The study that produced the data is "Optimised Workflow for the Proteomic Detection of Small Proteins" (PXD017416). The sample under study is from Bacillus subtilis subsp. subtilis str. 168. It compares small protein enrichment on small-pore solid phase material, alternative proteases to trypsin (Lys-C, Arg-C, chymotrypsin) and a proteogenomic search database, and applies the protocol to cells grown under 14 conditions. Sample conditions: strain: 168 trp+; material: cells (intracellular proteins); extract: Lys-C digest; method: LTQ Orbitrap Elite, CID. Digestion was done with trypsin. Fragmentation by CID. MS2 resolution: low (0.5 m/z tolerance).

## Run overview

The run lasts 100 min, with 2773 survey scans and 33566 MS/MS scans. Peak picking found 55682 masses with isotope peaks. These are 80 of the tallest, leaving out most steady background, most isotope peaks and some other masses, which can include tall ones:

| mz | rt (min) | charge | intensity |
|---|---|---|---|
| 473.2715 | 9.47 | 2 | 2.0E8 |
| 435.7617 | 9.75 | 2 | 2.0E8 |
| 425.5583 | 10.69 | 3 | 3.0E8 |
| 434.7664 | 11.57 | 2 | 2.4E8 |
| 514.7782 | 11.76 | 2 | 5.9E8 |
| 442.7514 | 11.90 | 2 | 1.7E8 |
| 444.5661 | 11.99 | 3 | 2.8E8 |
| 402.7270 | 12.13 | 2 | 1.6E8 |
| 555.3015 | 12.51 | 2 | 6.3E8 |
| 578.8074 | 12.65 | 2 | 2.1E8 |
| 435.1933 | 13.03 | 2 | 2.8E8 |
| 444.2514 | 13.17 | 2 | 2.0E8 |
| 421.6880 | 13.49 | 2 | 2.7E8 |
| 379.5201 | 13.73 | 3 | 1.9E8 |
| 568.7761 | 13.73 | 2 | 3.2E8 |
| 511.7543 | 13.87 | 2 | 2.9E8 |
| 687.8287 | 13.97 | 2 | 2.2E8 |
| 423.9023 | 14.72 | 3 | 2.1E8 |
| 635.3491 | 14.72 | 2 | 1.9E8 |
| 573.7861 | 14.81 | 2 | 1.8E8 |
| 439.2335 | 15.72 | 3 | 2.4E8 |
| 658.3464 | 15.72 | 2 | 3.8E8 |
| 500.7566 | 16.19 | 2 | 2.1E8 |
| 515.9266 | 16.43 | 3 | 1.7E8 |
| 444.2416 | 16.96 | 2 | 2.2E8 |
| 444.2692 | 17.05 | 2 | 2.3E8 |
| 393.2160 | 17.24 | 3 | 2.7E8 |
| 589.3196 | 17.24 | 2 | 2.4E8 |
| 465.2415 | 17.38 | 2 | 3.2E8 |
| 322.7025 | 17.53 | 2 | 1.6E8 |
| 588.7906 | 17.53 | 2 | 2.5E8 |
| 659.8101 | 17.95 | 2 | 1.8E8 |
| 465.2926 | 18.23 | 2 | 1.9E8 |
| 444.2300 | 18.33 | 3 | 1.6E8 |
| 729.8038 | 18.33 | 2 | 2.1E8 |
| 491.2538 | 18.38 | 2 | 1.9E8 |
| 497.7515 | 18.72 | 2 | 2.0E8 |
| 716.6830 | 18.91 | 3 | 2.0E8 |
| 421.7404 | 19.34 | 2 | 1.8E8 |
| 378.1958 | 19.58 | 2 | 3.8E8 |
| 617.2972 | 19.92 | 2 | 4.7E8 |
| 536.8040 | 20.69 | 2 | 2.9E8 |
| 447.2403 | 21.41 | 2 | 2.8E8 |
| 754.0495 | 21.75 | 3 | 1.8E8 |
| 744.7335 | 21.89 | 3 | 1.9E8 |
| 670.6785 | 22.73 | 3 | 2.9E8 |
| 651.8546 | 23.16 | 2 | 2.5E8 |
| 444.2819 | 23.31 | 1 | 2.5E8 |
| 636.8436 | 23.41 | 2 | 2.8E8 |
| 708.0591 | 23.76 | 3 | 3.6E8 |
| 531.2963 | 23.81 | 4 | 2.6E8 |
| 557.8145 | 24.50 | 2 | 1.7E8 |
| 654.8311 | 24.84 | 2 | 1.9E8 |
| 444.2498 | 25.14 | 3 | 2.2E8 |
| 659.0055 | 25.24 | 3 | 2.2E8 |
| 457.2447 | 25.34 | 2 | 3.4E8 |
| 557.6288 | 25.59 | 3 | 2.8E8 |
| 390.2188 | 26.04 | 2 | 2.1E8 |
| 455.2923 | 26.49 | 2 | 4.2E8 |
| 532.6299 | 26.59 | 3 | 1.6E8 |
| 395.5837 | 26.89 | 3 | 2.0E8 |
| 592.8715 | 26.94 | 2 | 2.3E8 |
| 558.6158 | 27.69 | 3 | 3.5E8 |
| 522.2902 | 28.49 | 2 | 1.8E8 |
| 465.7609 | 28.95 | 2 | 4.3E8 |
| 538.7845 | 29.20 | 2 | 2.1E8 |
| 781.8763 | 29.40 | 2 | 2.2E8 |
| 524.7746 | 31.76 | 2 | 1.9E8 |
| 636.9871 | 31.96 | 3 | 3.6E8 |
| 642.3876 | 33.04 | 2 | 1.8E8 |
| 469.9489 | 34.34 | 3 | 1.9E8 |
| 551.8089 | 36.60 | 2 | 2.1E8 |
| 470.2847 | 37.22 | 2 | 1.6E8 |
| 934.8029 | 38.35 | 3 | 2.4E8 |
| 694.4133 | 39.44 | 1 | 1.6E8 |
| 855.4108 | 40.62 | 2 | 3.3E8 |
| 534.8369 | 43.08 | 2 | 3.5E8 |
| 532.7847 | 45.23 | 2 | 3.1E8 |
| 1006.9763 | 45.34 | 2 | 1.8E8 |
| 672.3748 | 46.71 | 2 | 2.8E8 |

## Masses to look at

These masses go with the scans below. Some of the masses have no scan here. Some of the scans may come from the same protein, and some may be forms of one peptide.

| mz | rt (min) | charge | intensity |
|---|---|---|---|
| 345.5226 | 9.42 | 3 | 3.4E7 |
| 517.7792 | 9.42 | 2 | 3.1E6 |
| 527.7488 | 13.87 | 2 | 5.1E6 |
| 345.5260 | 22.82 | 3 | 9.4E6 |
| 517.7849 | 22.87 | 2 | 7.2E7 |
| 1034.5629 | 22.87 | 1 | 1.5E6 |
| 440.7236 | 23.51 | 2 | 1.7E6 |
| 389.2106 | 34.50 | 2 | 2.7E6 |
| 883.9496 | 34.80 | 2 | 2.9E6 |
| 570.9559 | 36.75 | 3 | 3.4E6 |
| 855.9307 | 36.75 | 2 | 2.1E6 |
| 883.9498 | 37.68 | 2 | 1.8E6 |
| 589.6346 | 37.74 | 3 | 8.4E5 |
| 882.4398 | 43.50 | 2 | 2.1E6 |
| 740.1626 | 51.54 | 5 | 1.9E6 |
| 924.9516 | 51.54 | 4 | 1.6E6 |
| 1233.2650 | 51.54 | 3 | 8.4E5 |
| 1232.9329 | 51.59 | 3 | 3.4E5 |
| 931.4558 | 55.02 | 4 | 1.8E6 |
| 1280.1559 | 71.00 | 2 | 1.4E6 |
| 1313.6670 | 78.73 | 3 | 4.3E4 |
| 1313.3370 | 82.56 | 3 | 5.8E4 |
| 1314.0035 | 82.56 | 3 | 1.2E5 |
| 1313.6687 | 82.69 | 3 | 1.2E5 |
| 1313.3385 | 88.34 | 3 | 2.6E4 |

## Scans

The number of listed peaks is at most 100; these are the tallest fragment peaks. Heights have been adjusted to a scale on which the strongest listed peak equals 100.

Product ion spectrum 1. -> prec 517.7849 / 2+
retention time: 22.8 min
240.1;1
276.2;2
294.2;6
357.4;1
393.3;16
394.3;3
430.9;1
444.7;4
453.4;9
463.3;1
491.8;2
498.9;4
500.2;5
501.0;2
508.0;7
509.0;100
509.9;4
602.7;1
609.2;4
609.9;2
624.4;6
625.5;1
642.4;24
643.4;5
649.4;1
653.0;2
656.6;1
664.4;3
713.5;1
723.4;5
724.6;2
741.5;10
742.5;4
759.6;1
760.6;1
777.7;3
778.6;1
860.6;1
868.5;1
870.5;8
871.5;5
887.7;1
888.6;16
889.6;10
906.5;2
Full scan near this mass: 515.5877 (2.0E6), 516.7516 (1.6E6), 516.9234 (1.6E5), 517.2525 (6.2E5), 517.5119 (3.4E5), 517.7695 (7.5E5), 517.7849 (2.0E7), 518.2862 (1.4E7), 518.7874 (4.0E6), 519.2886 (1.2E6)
Hits: {"EQIRDVFK": 0.99}
From: Lactate utilization protein B (lutB, O07021)
Annotation:
- y2, 294.2
- y3, 393.3
- y5, 664.4
- y7++, 453.4
- b5, 642.4
- b6, 741.5
- b5-H2O, 624.4
- b6-H2O, 723.4
- b7-H2O, 870.5
- b7 or y7-NH3, 888.6
- precursor-H2O++, 509.0
- y3 M+1, 394.3
- b5-H2O M+1, 625.5
- b5 M+1, 643.4
- b6 M+1, 742.5

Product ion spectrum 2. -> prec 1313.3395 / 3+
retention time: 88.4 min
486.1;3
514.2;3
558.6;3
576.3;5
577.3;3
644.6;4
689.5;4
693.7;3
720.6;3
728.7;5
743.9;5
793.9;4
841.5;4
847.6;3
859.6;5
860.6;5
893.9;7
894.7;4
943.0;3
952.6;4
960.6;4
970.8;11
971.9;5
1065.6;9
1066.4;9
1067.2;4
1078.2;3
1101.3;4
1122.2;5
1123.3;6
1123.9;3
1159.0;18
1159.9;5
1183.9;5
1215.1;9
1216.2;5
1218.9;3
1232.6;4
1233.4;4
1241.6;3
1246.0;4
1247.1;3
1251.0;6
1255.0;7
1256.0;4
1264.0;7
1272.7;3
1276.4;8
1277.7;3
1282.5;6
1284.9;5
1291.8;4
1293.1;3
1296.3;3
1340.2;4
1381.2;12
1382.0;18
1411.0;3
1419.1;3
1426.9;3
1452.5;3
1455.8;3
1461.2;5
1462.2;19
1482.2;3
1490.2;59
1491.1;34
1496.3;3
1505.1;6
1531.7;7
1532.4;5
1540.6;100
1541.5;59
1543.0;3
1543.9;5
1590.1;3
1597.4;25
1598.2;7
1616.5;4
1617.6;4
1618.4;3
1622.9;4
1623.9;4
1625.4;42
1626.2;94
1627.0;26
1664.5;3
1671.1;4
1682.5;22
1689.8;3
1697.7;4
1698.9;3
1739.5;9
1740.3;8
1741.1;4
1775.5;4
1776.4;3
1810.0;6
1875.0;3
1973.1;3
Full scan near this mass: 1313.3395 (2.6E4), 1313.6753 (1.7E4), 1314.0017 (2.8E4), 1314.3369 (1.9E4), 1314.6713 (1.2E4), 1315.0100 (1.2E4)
Hits: {"FLEADIGITGC(+57.02)NFAIADTGSVSLVTNEGN(+0.98)GRLVSTLPK": 0.80, "FLEADIGITGC(+57.02)NFAIADTGSVSLVTN(+0.98)EGNGRLVSTLPK": 0.10}
Too few site-determining ions to place the modification firmly.
From: Lactate utilization protein B (lutB, O07021)
Annotation (best match):
- y9, 970.8
- y21++, 1065.6
- y22++, 1123.3
- y23++, 1159.0
- y24++, 1215.1
- y27++, 1381.2
- y28++, 1461.2
- y29++, 1490.2
- y30++, 1540.6
- y32++, 1625.4
- y34++, 1739.5
- b5, 576.3
- b6, 689.5
- b8, 859.6
- b9, 960.6
- b12, 1291.8
- b15, 1622.9
- b34++, 1741.1
- y9-H2O, 952.6
- b8-H2O, 841.5
- y9 M+1, 971.9
- b15 M+1, 1623.9

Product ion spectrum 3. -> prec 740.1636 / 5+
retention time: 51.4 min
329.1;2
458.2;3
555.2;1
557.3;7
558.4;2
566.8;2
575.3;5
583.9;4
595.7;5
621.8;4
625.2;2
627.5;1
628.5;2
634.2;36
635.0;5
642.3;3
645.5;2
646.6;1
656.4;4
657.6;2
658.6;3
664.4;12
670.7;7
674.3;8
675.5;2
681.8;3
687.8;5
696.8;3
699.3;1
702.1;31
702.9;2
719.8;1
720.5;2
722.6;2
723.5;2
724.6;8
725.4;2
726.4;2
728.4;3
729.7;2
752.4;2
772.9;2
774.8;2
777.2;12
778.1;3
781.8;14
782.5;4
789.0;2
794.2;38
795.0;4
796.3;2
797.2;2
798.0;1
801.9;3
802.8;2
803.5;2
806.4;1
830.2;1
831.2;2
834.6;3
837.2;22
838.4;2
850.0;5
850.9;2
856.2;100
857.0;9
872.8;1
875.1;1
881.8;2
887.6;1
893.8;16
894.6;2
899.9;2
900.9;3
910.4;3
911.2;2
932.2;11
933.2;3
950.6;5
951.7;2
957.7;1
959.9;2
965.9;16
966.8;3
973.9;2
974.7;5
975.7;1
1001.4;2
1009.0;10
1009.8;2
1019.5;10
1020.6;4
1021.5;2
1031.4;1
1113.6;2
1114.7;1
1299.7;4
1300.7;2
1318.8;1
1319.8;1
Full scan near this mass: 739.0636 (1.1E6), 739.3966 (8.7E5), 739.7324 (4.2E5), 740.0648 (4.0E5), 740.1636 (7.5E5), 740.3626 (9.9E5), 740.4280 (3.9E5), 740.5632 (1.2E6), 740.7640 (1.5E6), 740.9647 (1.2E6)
Hits: {"EGC(+57.02)EVVETDLGEYILQIDDHDPPSHIVAPALHK": 0.95}
From: Lactate utilization protein B (lutB, O07021)
Annotation:
- y12++, 634.2
- y18+++, 664.4
- y19+++, 702.1
- y21+++, 794.2
- y22+++, 837.2
- y23+++, 856.2
- y24+++, 893.8
- y27+++, 1009.0
- b5, 575.3
- b6, 674.3
- b7, 803.5
- b9, 1019.5
- b3-H2O, 329.1
- b4-H2O, 458.2
- b5-H2O, 557.3
- b6-H2O, 656.4
- y26+++ or b17-H2O++, 965.9
- b5-H2O M+1, 558.4
- b6 M+1, 675.5
- b9 M+1, 1020.6

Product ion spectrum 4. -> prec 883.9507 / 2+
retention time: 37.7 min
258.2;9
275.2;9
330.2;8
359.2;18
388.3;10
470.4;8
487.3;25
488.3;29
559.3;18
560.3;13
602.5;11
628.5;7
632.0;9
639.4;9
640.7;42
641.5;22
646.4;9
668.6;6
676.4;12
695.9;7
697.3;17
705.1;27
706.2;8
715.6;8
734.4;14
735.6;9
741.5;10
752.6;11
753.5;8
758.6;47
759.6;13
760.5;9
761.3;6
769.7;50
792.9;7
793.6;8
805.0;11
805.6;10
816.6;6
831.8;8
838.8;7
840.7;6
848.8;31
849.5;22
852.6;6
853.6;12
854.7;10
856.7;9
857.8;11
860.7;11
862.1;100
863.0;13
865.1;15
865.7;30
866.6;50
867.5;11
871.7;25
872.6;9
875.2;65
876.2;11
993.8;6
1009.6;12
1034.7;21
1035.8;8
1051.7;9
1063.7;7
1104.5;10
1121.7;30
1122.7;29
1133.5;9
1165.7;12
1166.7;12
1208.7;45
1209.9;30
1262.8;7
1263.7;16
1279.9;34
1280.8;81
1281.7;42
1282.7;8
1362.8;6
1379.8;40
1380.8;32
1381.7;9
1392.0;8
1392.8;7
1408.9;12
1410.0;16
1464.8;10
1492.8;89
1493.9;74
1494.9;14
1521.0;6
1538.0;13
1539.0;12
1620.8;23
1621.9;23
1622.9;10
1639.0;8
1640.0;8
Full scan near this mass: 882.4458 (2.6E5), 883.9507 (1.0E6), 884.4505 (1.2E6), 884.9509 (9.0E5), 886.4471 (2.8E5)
Hits: {"(+57.02)-TAEEASSYIRDVIQK": 0.90}
From: Lactate utilization protein B (lutB, O07021)
Annotation:
- y2, 275.2
- y3, 388.3
- y4, 487.3
- y5, 602.5
- y6, 758.6
- y7, 871.7
- y8, 1034.7
- y9, 1121.7
- y10, 1208.7
- y11, 1279.9
- y11++, 640.7
- y12, 1408.9
- y12++, 705.1
- y13, 1538.0
- y13++, 769.7
- y14++, 805.0
- b3, 359.2
- b4, 488.3
- b5, 559.3
- b6, 646.4
- b9, 1009.6
- b10, 1165.7
- b11, 1280.8
- b12, 1379.8
- b13, 1492.8
- b14, 1620.8
- y2-NH3, 258.2
- y6-NH3, 741.5
- y7-H2O, 853.6
- y12-H2O++, 695.9
- y13-NH3, 1521.0
- b6-H2O, 628.5
- b11-NH3, 1263.7
- b12-NH3, 1362.8
- precursor-H2O++, 875.2
- y6 M+1, 759.6
- y7 M+1, 872.6
- y8 M+1, 1035.8
- y10 M+1, 1209.9
- b11 M+1, 1281.7
- b12 M+1, 1380.8
- b13 M+1, 1493.9
- y13 M+1, 1539.0
- b14 M+1, 1621.9

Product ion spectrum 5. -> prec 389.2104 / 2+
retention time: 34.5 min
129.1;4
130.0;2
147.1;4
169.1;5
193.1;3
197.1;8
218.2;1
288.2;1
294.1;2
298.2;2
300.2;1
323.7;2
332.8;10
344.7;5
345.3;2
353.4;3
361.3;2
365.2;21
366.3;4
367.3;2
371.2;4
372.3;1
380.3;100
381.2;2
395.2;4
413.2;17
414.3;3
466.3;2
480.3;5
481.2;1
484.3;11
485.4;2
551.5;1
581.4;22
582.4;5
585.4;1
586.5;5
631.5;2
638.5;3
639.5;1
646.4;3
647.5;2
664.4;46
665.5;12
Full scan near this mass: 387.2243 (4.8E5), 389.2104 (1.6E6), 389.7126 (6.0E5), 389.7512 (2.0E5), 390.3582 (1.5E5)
Hits: {"(+26.02)-IGTDAFK": 0.40}
From: Lactate utilization protein B (lutB, O07021), if the peptide is right
Annotation:
- y1, 147.1
- y2, 294.1
- y3, 365.2
- y4, 480.3
- y5, 581.4
- y6, 638.5
- b2, 197.1
- b3, 298.2
- b4, 413.2
- b5, 484.3
- y1-H2O, 129.1
- b4-H2O, 395.2
- b5-H2O, 466.3
- a2, 169.1
- precursor-H2O++, 380.3
- y3 M+1, 366.3
- b4 M+1, 414.3
- y4 M+1, 481.2
- b5 M+1, 485.4
- y5 M+1, 582.4
- y6 M+1, 639.5

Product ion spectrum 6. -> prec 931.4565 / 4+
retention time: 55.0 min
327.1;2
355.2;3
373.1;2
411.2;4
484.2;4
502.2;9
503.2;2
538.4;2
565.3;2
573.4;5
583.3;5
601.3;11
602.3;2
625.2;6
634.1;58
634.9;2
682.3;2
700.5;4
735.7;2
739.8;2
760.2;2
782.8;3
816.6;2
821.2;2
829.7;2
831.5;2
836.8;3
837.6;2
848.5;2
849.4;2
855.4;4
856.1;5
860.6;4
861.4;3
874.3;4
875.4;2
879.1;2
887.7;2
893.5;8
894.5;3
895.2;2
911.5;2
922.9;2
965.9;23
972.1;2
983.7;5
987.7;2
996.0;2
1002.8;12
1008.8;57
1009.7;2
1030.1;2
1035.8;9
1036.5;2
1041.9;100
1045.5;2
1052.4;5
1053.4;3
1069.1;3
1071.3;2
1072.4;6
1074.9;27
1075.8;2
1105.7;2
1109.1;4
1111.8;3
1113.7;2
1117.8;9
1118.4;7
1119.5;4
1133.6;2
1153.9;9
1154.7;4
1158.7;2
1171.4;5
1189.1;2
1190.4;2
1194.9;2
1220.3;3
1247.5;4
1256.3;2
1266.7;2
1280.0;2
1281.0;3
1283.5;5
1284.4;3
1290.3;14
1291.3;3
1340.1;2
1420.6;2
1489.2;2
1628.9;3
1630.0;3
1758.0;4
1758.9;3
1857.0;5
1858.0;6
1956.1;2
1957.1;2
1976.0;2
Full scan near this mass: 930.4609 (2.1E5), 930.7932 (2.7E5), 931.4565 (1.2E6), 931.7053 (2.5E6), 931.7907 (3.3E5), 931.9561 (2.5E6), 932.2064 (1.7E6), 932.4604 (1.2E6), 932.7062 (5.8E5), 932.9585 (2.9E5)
Relative to scan 3, the neutral mass is about 26.02 Da heavier. Recurring here: that scan's y12++, y24+++ and y27+++. Moved by the same mass: scan 3's b5 to 601.3, b6 to 700.5.
Hits: {"(+26.02)-EGC(+57.02)EVVETDLGEYILQIDDHDPPSHIVAPALHK": 0.70}
From: Lactate utilization protein B (lutB, O07021), if the peptide is right
Annotation:
- y12, 1266.7
- y12++, 634.1
- y19++, 1052.4
- y23++, 1283.5
- y24+++, 893.5
- y26+++, 965.9
- y27+++, 1008.8
- y28+++, 1041.9
- y29+++, 1074.9
- y30+++, 1117.8
- b3, 373.1
- b4, 502.2
- b5, 601.3
- b6, 700.5
- b10, 1158.7
- y27-H2O+++, 1002.8
- y28-H2O+++, 1035.8
- b3-H2O, 355.2
- b4-H2O, 484.2
- b5-H2O, 583.3
- b18-H2O++, 1036.5
- b4 M+1, 503.2
- b5 M+1, 602.3

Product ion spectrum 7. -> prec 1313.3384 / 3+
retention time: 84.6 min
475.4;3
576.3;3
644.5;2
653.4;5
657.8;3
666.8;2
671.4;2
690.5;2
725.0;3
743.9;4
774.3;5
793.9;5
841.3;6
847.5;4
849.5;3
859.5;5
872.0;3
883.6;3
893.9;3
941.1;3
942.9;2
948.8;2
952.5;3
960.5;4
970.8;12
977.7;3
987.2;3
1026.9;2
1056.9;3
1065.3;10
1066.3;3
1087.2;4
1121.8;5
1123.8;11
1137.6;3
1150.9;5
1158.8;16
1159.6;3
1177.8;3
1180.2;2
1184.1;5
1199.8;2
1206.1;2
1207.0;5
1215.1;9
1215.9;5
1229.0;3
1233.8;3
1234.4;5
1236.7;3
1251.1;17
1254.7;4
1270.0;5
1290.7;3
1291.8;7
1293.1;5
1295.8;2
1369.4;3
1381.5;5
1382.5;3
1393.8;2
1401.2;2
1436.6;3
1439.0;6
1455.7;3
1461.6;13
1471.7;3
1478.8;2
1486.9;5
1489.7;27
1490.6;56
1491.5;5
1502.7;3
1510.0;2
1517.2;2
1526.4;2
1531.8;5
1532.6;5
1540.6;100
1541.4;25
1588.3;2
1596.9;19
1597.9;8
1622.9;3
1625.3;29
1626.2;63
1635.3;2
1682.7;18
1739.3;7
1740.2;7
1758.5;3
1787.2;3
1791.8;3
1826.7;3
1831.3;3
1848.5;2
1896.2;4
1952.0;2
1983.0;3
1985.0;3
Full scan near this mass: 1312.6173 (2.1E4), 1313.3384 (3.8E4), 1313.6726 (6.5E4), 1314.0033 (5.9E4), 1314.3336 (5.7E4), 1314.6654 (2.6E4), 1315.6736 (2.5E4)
Hits: {"FLEADIGITGC(+57.02)NFAIADTGSVSLVTNEGN(+0.98)GRLVSTLPK": 0.90, "FLEADIGITGC(+57.02)NFAIADTGSVSLVTN(+0.98)EGNGRLVSTLPK": 0.05}
Too few site-determining ions to place the modification firmly.
From: Lactate utilization protein B (lutB, O07021)
Annotation (best match):
- y6, 644.5
- y9, 970.8
- y14, 1486.9
- y23++, 1158.8
- y24++, 1215.1
- y25++, 1251.1
- y27++, 1381.5
- y28++, 1461.6
- y29++, 1489.7
- y30++, 1540.6
- y31++, 1596.9
- y31+++, 1065.3
- y32++, 1625.3
- y37++, 1896.2
- b5, 576.3
- b11, 1177.8
- b12, 1291.8
- b13, 1439.0
- b14, 1510.0
- b15, 1622.9

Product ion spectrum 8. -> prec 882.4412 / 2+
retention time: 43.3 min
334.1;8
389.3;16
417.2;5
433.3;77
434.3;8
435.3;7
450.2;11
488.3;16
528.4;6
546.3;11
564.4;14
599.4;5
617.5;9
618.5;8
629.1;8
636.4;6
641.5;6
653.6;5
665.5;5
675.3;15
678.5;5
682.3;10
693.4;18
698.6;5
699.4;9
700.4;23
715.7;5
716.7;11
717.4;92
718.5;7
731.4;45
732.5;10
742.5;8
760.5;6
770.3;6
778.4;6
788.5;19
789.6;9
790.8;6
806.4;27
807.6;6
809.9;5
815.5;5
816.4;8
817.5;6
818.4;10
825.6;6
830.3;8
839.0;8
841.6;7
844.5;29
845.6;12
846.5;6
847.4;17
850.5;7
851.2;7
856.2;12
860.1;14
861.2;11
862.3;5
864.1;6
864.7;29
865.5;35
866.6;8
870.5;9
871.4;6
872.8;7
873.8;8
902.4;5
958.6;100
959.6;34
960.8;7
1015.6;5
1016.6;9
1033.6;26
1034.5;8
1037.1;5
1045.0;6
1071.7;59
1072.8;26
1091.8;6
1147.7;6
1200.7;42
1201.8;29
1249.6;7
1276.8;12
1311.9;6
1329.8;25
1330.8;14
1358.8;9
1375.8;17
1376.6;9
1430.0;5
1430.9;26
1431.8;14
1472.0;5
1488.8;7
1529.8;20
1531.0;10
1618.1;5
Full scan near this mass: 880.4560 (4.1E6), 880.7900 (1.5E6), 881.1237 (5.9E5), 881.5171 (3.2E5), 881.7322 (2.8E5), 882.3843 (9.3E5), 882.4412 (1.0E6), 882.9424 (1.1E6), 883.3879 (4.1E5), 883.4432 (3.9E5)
Hits: {"SM(+15.99)VTEEINLNEVLEK": 0.99}
From: Lactate utilization protein B (lutB, O07021)
Annotation:
- y3, 389.3
- y4, 488.3
- y5, 617.5
- y6, 731.4
- y7, 844.5
- y8, 958.6
- y9, 1071.7
- y10, 1200.7
- y11, 1329.8
- y12, 1430.9
- y13, 1529.8
- y14++, 839.0
- b3, 334.1
- b4, 435.3
- b5, 564.4
- b6, 693.4
- b7, 806.4
- b9, 1033.6
- b10, 1147.7
- b12, 1375.8
- b13, 1488.8
- y5-H2O, 599.4
- b4-H2O, 417.2
- b5-H2O, 546.3
- b6-H2O, 675.3
- b7-H2O, 788.5
- b8-H2O, 902.4
- b9-H2O, 1015.6
- b9-NH3, 1016.6
- y6 M+1, 732.5
- b7-H2O M+1, 789.6
- b7 M+1, 807.6
- y7 M+1, 845.6
- y8 M+1, 959.6
- b9 M+1, 1034.5
- y9 M+1, 1072.8
- y10 M+1, 1201.8
- y11 M+1, 1330.8
- b12 M+1, 1376.6
- y12 M+1, 1431.8
- y13 M+1, 1531.0

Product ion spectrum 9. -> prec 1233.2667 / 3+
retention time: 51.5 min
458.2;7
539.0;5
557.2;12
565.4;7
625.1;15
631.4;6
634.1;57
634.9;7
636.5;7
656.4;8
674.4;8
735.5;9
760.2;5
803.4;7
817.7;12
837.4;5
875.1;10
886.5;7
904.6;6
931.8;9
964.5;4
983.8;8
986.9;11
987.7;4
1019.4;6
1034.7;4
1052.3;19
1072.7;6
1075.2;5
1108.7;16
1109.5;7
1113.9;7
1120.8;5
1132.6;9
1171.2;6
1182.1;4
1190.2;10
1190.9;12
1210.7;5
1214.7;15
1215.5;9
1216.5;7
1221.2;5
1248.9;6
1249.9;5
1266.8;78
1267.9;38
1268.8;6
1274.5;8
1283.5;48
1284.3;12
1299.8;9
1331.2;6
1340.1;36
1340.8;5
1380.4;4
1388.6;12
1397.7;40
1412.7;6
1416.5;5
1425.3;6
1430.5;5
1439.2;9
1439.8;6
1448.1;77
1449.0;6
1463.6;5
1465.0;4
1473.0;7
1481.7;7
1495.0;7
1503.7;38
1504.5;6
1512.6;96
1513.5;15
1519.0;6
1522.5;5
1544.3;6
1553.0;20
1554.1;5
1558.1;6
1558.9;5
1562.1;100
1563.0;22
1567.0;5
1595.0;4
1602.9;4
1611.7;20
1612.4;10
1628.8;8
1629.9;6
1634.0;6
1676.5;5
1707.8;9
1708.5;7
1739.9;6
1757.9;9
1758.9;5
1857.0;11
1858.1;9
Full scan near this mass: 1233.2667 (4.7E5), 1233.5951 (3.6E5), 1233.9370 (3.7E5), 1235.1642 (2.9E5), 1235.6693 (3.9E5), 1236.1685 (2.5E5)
Against scan 3, this peptide measures about 1.00 Da heavier. Shared peaks include that scan's b6, b7, b9 and y12++.
Hits: {"EGC(+57.02)EVVETDLGEYILQ(+0.98)IDDHDPPSHIVAPALHK": 0.55, "EGC(+57.02)EVVETDLGEYILQIDDHDPPSHIVAPALHK selected as M+1": 0.30}
A deamidated peptide is hard to tell from a heavier isotope of the unmodified one.
From: Lactate utilization protein B (lutB, O07021)
Annotation (best match):
- y5, 565.4
- y6, 636.5
- y7, 735.5
- y10, 1072.7
- y12, 1266.8
- y12++, 634.1
- y15, 1634.0
- y15++, 817.7
- y16++, 875.1
- y17++, 931.8
- y19++, 1052.3
- y21++, 1190.9
- y23++, 1283.5
- y24++, 1340.1
- y25++, 1397.7
- y26++, 1448.1
- y27++, 1512.6
- y28++, 1562.1
- y29++, 1611.7
- y30++, 1676.5
- b6, 674.4
- b7, 803.4
- b8, 904.6
- b9, 1019.4
- b10, 1132.6
- b13, 1481.7
- y18-H2O++, 986.9
- y25-H2O++, 1388.6
- y26-H2O++, 1439.2
- b4-H2O, 458.2
- b5-H2O, 557.2
- b6-H2O, 656.4
- b8-H2O, 886.5
- b13-H2O, 1463.6
- b15 or b31++, 1707.8
- y12 M+1, 1267.9

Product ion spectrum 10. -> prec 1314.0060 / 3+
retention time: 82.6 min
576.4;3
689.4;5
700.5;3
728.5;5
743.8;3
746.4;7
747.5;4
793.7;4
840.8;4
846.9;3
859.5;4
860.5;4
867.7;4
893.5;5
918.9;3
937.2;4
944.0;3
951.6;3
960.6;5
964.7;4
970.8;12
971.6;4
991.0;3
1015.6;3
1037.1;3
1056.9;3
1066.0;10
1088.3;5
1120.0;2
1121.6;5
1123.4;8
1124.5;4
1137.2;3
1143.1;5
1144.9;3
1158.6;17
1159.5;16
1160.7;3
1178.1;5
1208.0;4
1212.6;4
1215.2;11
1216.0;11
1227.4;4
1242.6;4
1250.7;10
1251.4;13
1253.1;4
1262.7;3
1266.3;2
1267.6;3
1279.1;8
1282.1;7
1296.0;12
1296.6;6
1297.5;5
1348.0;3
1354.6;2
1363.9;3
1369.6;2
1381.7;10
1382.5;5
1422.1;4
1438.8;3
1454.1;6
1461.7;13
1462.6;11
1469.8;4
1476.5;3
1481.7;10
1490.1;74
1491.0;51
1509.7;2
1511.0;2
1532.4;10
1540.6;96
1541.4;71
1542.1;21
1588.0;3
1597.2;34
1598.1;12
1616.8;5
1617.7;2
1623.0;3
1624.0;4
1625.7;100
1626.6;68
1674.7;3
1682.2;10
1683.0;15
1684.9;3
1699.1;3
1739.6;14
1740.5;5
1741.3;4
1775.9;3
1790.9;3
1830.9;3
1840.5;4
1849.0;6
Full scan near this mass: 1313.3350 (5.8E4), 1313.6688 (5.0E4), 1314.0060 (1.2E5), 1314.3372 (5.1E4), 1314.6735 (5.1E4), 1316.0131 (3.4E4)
Hits: {"FLEADIGITGC(+57.02)NFAIADTGSVSLVTNEGN(+0.98)GRLVSTLPK selected as M+2": 0.65, "FLEADIGITGC(+57.02)NFAIADTGSVSLVTN(+0.98)EGNGRLVSTLPK selected as M+2": 0.05}
From: Lactate utilization protein B (lutB, O07021), if the peptide is right
Annotation (best match):
- y9, 970.8
- y21++, 1066.0
- y22++, 1123.4
- y23++, 1158.6
- y24++, 1215.2
- y25++, 1250.7
- y27++, 1381.7
- y29++, 1490.1
- y30++, 1540.6
- y31++, 1597.2
- y32++, 1625.7
- y33++, 1682.2
- y34++, 1739.6
- b5, 576.4
- b6, 689.4
- b7, 746.4
- b8, 859.5
- b9, 960.6
- b13, 1438.8
- b14, 1509.7
- b15, 1623.0
- y14-NH3, 1469.8
- b17-H2O, 1790.9
- b7 M+1, 747.5
- y9 M+1, 971.6
- b15 M+1, 1624.0

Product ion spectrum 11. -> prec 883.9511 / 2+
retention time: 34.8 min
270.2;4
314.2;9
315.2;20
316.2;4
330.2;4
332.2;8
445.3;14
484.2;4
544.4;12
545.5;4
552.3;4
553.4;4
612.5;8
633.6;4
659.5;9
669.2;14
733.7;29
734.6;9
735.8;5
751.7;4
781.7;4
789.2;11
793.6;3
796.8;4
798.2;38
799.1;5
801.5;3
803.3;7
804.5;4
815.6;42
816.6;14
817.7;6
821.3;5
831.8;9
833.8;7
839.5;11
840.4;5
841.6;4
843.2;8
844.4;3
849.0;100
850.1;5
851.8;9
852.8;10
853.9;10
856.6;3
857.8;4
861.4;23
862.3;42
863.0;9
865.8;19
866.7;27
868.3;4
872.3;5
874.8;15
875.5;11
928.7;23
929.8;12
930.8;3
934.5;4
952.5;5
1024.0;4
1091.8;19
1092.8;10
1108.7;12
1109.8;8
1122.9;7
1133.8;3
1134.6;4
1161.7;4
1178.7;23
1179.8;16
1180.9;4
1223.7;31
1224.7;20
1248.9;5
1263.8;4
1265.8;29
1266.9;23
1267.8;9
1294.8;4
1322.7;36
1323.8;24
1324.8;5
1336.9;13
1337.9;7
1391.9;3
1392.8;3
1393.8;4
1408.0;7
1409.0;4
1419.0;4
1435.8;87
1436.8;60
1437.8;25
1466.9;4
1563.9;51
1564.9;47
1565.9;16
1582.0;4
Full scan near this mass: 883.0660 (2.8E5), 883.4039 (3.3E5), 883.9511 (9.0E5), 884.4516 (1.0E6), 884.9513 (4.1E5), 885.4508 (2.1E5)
Hits: not identified

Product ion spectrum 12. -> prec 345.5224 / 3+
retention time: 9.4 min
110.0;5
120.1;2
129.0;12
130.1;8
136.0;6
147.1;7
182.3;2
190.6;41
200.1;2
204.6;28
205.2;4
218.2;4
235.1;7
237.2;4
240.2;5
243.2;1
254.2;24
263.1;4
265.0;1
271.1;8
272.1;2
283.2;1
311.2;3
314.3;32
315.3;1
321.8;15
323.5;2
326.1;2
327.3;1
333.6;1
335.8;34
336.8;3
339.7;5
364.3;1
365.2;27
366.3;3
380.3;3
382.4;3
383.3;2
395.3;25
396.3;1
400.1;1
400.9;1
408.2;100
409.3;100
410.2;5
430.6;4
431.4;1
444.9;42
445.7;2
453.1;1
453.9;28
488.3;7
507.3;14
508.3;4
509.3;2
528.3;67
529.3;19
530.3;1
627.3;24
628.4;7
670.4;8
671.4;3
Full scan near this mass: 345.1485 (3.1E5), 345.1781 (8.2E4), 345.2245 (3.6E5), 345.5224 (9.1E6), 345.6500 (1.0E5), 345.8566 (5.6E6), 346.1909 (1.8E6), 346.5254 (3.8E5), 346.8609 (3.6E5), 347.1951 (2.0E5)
Hits: {"RGGHVYFAK": 0.99}
From: Lactate utilization protein B (lutB, O07021)
Annotation:
- y1, 147.1
- y2, 218.2
- y3, 365.2
- y4, 528.3
- y5, 627.3
- y5++, 314.3
- b3, 271.1
- b4, 408.2
- b4++, 204.6
- b5, 507.3
- b6, 670.4
- b6++, 335.8
- b8++, 444.9
- y2-H2O, 200.1
- a1 or y1-H2O, 129.0
- b5++ or b3-NH3, 254.2
- imm H, 110.0
- imm F, 120.1
- y3 M+1, 366.3
- b5 M+1, 508.3
- y4 M+1, 529.3
- y5 M+1, 628.4
- b6 M+1, 671.4

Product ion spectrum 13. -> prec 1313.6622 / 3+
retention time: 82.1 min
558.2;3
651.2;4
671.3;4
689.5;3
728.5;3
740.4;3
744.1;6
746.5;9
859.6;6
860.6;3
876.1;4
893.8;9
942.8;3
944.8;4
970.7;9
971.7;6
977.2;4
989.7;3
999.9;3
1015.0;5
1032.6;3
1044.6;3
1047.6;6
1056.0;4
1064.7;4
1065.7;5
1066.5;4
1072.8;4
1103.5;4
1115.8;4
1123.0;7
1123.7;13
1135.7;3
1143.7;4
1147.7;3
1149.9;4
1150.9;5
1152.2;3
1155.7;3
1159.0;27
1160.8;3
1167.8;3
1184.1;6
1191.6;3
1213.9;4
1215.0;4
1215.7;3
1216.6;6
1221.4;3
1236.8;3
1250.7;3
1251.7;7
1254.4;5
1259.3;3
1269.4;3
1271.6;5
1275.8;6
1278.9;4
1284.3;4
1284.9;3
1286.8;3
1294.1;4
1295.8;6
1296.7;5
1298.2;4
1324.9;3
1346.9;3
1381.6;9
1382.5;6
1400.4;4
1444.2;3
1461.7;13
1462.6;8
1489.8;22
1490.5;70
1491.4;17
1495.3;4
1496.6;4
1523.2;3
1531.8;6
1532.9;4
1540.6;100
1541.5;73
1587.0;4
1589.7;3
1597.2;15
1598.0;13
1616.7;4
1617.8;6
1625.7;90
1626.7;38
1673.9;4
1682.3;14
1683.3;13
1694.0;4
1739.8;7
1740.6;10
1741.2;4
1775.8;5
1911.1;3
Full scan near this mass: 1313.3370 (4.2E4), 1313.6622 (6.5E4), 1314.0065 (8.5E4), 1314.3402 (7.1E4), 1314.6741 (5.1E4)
Hits: {"FLEADIGITGC(+57.02)NFAIADTGSVSLVTN(+0.98)EGN(+0.98)GRLVSTLPK": 0.50, "FLEADIGITGC(+57.02)N(+0.98)FAIADTGSVSLVTNEGN(+0.98)GRLVSTLPK": 0.25}
Too few site-determining ions to place the modification firmly.
From: Lactate utilization protein B (lutB, O07021), if the peptide is right
Annotation (best match):
- y9, 970.7
- y12, 1271.6
- y17++, 893.8
- y22++, 1123.7
- y23++, 1159.0
- y24++, 1215.7
- y26++, 1324.9
- y27++, 1381.6
- y28++, 1461.7
- y29++, 1490.5
- y30++, 1540.6
- y31++, 1597.2
- y32++, 1625.7
- y33++, 1682.3
- b6, 689.5
- b7, 746.5
- b8, 859.6
- b16, 1694.0
- b5-H2O, 558.2
- b8 M+1, 860.6
- y9 M+1, 971.7

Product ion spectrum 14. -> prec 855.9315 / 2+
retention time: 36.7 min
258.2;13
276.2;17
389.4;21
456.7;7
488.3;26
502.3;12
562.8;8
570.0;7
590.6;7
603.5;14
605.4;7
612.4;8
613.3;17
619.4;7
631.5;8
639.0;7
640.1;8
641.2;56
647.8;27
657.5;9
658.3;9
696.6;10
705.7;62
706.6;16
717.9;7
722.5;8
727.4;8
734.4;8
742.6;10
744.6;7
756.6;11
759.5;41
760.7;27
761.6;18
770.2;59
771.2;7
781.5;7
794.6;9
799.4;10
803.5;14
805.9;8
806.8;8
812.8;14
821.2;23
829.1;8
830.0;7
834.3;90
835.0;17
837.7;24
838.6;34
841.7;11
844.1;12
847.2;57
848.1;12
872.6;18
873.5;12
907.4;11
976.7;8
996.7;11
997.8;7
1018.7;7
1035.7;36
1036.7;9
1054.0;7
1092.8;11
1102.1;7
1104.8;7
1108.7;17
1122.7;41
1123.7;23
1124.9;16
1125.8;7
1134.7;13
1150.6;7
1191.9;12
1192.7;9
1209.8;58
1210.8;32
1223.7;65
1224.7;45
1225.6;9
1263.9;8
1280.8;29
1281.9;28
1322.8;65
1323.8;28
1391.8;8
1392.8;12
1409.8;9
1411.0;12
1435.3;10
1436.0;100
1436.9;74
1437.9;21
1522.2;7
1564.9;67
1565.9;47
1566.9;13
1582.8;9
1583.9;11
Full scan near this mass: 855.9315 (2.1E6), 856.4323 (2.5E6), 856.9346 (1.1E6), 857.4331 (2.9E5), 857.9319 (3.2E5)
Relative to scan 4, the neutral mass is about 56.04 Da lighter. Recurring here: scan 4's y11++ and y13++. Moved by the same mass: scan 4's b14 to 1564.9.
Hits: {"TAEEASSYIRDVIQ(+0.98)K": 0.98}
From: Lactate utilization protein B (lutB, O07021)
Annotation:
- y2, 276.2
- y3, 389.4
- y4, 488.3
- y5, 603.5
- y6, 759.5
- y7, 872.6
- y8, 1035.7
- y9, 1122.7
- y10, 1209.8
- y10++, 605.4
- y11, 1280.8
- y11++, 641.2
- y12, 1409.8
- y12++, 705.7
- y13++, 770.2
- b5, 502.3
- b10, 1108.7
- b11, 1223.7
- b11++, 612.4
- b12, 1322.8
- b13, 1436.0
- b14, 1564.9
- y2-H2O, 258.2
- y6-NH3, 742.6
- y8-NH3, 1018.7
- y9-H2O, 1104.8
- y12-H2O, 1391.8
- y12-NH3, 1392.8
- b7-H2O, 658.3
- precursor-H2O++, 847.2
- y7 M+1, 873.5
- y8 M+1, 1036.7
- y9 M+1, 1123.7
- y10 M+1, 1210.8
- b11 M+1, 1224.7
- y11 M+1, 1281.9
- b12 M+1, 1323.8
- b13 M+1, 1436.9
- b14 M+1, 1565.9

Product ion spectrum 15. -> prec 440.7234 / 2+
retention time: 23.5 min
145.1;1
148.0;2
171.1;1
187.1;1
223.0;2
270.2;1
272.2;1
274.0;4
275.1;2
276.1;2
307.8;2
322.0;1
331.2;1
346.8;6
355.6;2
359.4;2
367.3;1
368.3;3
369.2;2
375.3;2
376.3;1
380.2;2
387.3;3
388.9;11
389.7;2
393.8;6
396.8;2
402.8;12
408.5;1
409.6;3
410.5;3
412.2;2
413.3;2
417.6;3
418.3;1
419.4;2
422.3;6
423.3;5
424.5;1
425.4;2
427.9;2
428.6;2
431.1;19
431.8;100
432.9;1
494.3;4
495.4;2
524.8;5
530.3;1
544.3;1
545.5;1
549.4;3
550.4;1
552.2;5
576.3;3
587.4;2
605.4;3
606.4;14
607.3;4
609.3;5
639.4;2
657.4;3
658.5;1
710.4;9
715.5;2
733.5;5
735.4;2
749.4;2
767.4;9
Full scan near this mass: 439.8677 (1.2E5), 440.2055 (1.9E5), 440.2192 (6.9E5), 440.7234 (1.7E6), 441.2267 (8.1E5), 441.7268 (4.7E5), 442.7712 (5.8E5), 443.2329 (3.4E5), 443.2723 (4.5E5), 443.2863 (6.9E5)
Hits: {"IGTDAFKE": 0.99}
From: Lactate utilization protein B (lutB, O07021)
Annotation:
- y2, 276.1
- y3, 423.3
- y4, 494.3
- y5, 609.3
- y6, 710.4
- y7, 767.4
- b4, 387.3
- b6, 605.4
- b7, 733.5
- y7-H2O, 749.4
- precursor-H2O++, 431.8
- y4 M+1, 495.4

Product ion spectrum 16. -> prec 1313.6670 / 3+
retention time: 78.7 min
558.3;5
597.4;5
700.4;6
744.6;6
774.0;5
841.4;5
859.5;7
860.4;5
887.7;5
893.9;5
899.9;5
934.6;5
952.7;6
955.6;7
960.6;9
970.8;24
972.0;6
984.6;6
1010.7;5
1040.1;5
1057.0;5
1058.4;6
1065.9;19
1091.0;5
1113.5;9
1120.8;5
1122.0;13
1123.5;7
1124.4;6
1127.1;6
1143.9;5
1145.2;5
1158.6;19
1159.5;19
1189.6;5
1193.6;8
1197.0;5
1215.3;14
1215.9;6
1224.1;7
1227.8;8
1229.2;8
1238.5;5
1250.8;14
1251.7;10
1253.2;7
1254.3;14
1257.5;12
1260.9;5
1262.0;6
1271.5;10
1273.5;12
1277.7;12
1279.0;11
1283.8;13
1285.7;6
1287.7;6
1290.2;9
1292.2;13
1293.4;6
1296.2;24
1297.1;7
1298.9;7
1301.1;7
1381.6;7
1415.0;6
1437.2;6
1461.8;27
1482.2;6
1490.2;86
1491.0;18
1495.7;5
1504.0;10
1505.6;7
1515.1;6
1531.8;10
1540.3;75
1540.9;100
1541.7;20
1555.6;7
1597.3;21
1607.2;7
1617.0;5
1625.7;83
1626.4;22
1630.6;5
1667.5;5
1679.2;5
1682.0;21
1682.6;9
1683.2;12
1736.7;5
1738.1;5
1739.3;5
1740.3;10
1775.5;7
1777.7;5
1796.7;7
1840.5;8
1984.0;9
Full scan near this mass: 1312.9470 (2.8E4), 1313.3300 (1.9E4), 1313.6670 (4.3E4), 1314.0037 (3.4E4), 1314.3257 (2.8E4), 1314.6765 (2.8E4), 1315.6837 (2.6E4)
Hits: {"FLEADIGITGC(+57.02)N(+0.98)FAIADTGSVSLVTNEGN(+0.98)GRLVSTLPK": 0.45, "FLEADIGITGC(+57.02)NFAIADTGSVSLVTN(+0.98)EGN(+0.98)GRLVSTLPK": 0.25, "FLEADIGITGC(+57.02)NFAIADTGSVSLVTNEGN(+0.98)GRLVSTLPK selected as M+1": 0.15}
From: Lactate utilization protein B (lutB, O07021), if the peptide is right
Annotation (best match):
- y9, 970.8
- y12, 1271.5
- y21++, 1065.9
- y23++, 1158.6
- y24++, 1215.3
- y25++, 1250.8
- y28++, 1461.8
- y29++, 1490.2
- y30++, 1540.9
- y31++, 1597.3
- y32++, 1625.7
- y33++, 1682.6
- y33+++, 1122.0
- y34++, 1740.3
- y35++, 1775.5
- b8, 859.5
- b9, 960.6
- b19++, 984.6
- b25++, 1277.7
- y9-H2O, 952.7
- y16-NH3, 1682.0
- y30-H2O++, 1531.8
- b5-H2O, 558.3
- b8 M+1, 860.4
- y9 M+1, 972.0

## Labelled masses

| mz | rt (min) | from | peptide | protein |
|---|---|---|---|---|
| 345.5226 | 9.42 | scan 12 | RGGHVYFAK | lutB |
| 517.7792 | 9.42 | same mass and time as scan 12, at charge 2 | RGGHVYFAK | lutB |
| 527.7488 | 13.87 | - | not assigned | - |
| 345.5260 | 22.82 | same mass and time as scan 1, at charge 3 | EQIRDVFK | lutB |
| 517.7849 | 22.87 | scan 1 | EQIRDVFK | lutB |
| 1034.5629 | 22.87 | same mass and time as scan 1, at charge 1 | EQIRDVFK | lutB |
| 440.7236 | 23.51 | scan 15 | IGTDAFKE | lutB |
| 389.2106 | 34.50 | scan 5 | (+26.02)-IGTDAFK (only a guess) | lutB, if the peptide is right |
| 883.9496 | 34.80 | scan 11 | not assigned | - |
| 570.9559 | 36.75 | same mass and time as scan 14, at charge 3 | TAEEASSYIRDVIQ(+0.98)K | lutB |
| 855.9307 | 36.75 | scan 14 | TAEEASSYIRDVIQ(+0.98)K | lutB |
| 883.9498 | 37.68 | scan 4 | (+57.02)-TAEEASSYIRDVIQK | lutB |
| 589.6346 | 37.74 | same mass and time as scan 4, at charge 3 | (+57.02)-TAEEASSYIRDVIQK | lutB |
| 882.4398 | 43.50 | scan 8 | SM(+15.99)VTEEINLNEVLEK | lutB |
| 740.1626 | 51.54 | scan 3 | EGC(+57.02)EVVETDLGEYILQIDDHDPPSHIVAPALHK | lutB |
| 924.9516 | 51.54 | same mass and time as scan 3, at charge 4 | EGC(+57.02)EVVETDLGEYILQIDDHDPPSHIVAPALHK | lutB |
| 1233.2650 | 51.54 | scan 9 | EGC(+57.02)EVVETDLGEYILQ(+0.98)IDDHDPPSHIVAPALHK (uncertain) | lutB |
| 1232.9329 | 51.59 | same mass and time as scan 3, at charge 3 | EGC(+57.02)EVVETDLGEYILQIDDHDPPSHIVAPALHK | lutB |
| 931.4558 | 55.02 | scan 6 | (+26.02)-EGC(+57.02)EVVETDLGEYILQIDDHDPPSHIVAPALHK (uncertain) | lutB, if the peptide is right |
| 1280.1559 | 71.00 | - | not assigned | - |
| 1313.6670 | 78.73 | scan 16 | FLEADIGITGC(+57.02)N(+0.98)FAIADTGSVSLVTNEGN(+0.98)GRLVSTLPK (only a guess) | lutB, if the peptide is right |
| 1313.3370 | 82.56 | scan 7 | FLEADIGITGC(+57.02)NFAIADTGSVSLVTNEGN(+0.98)GRLVSTLPK (site uncertain) | lutB |
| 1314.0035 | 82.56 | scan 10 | FLEADIGITGC(+57.02)NFAIADTGSVSLVTNEGN(+0.98)GRLVSTLPK selected as M+2 (uncertain) | lutB, if the peptide is right |
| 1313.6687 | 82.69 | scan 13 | FLEADIGITGC(+57.02)NFAIADTGSVSLVTN(+0.98)EGN(+0.98)GRLVSTLPK (only a guess) | lutB, if the peptide is right |
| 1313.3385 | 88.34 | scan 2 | FLEADIGITGC(+57.02)NFAIADTGSVSLVTNEGN(+0.98)GRLVSTLPK (site uncertain) | lutB |

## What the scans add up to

- Scans 1, 2, 3, 4, 7, 8, 9, 12, 14 and 15: 7 peptides of Lactate utilization protein B (lutB, O07021). These scans cover residues 5-12, 80-103, 114-161, 164-171 and 197-234 of its 479 residues. Scans 5, 6, 10, 13 and 16 may belong here too.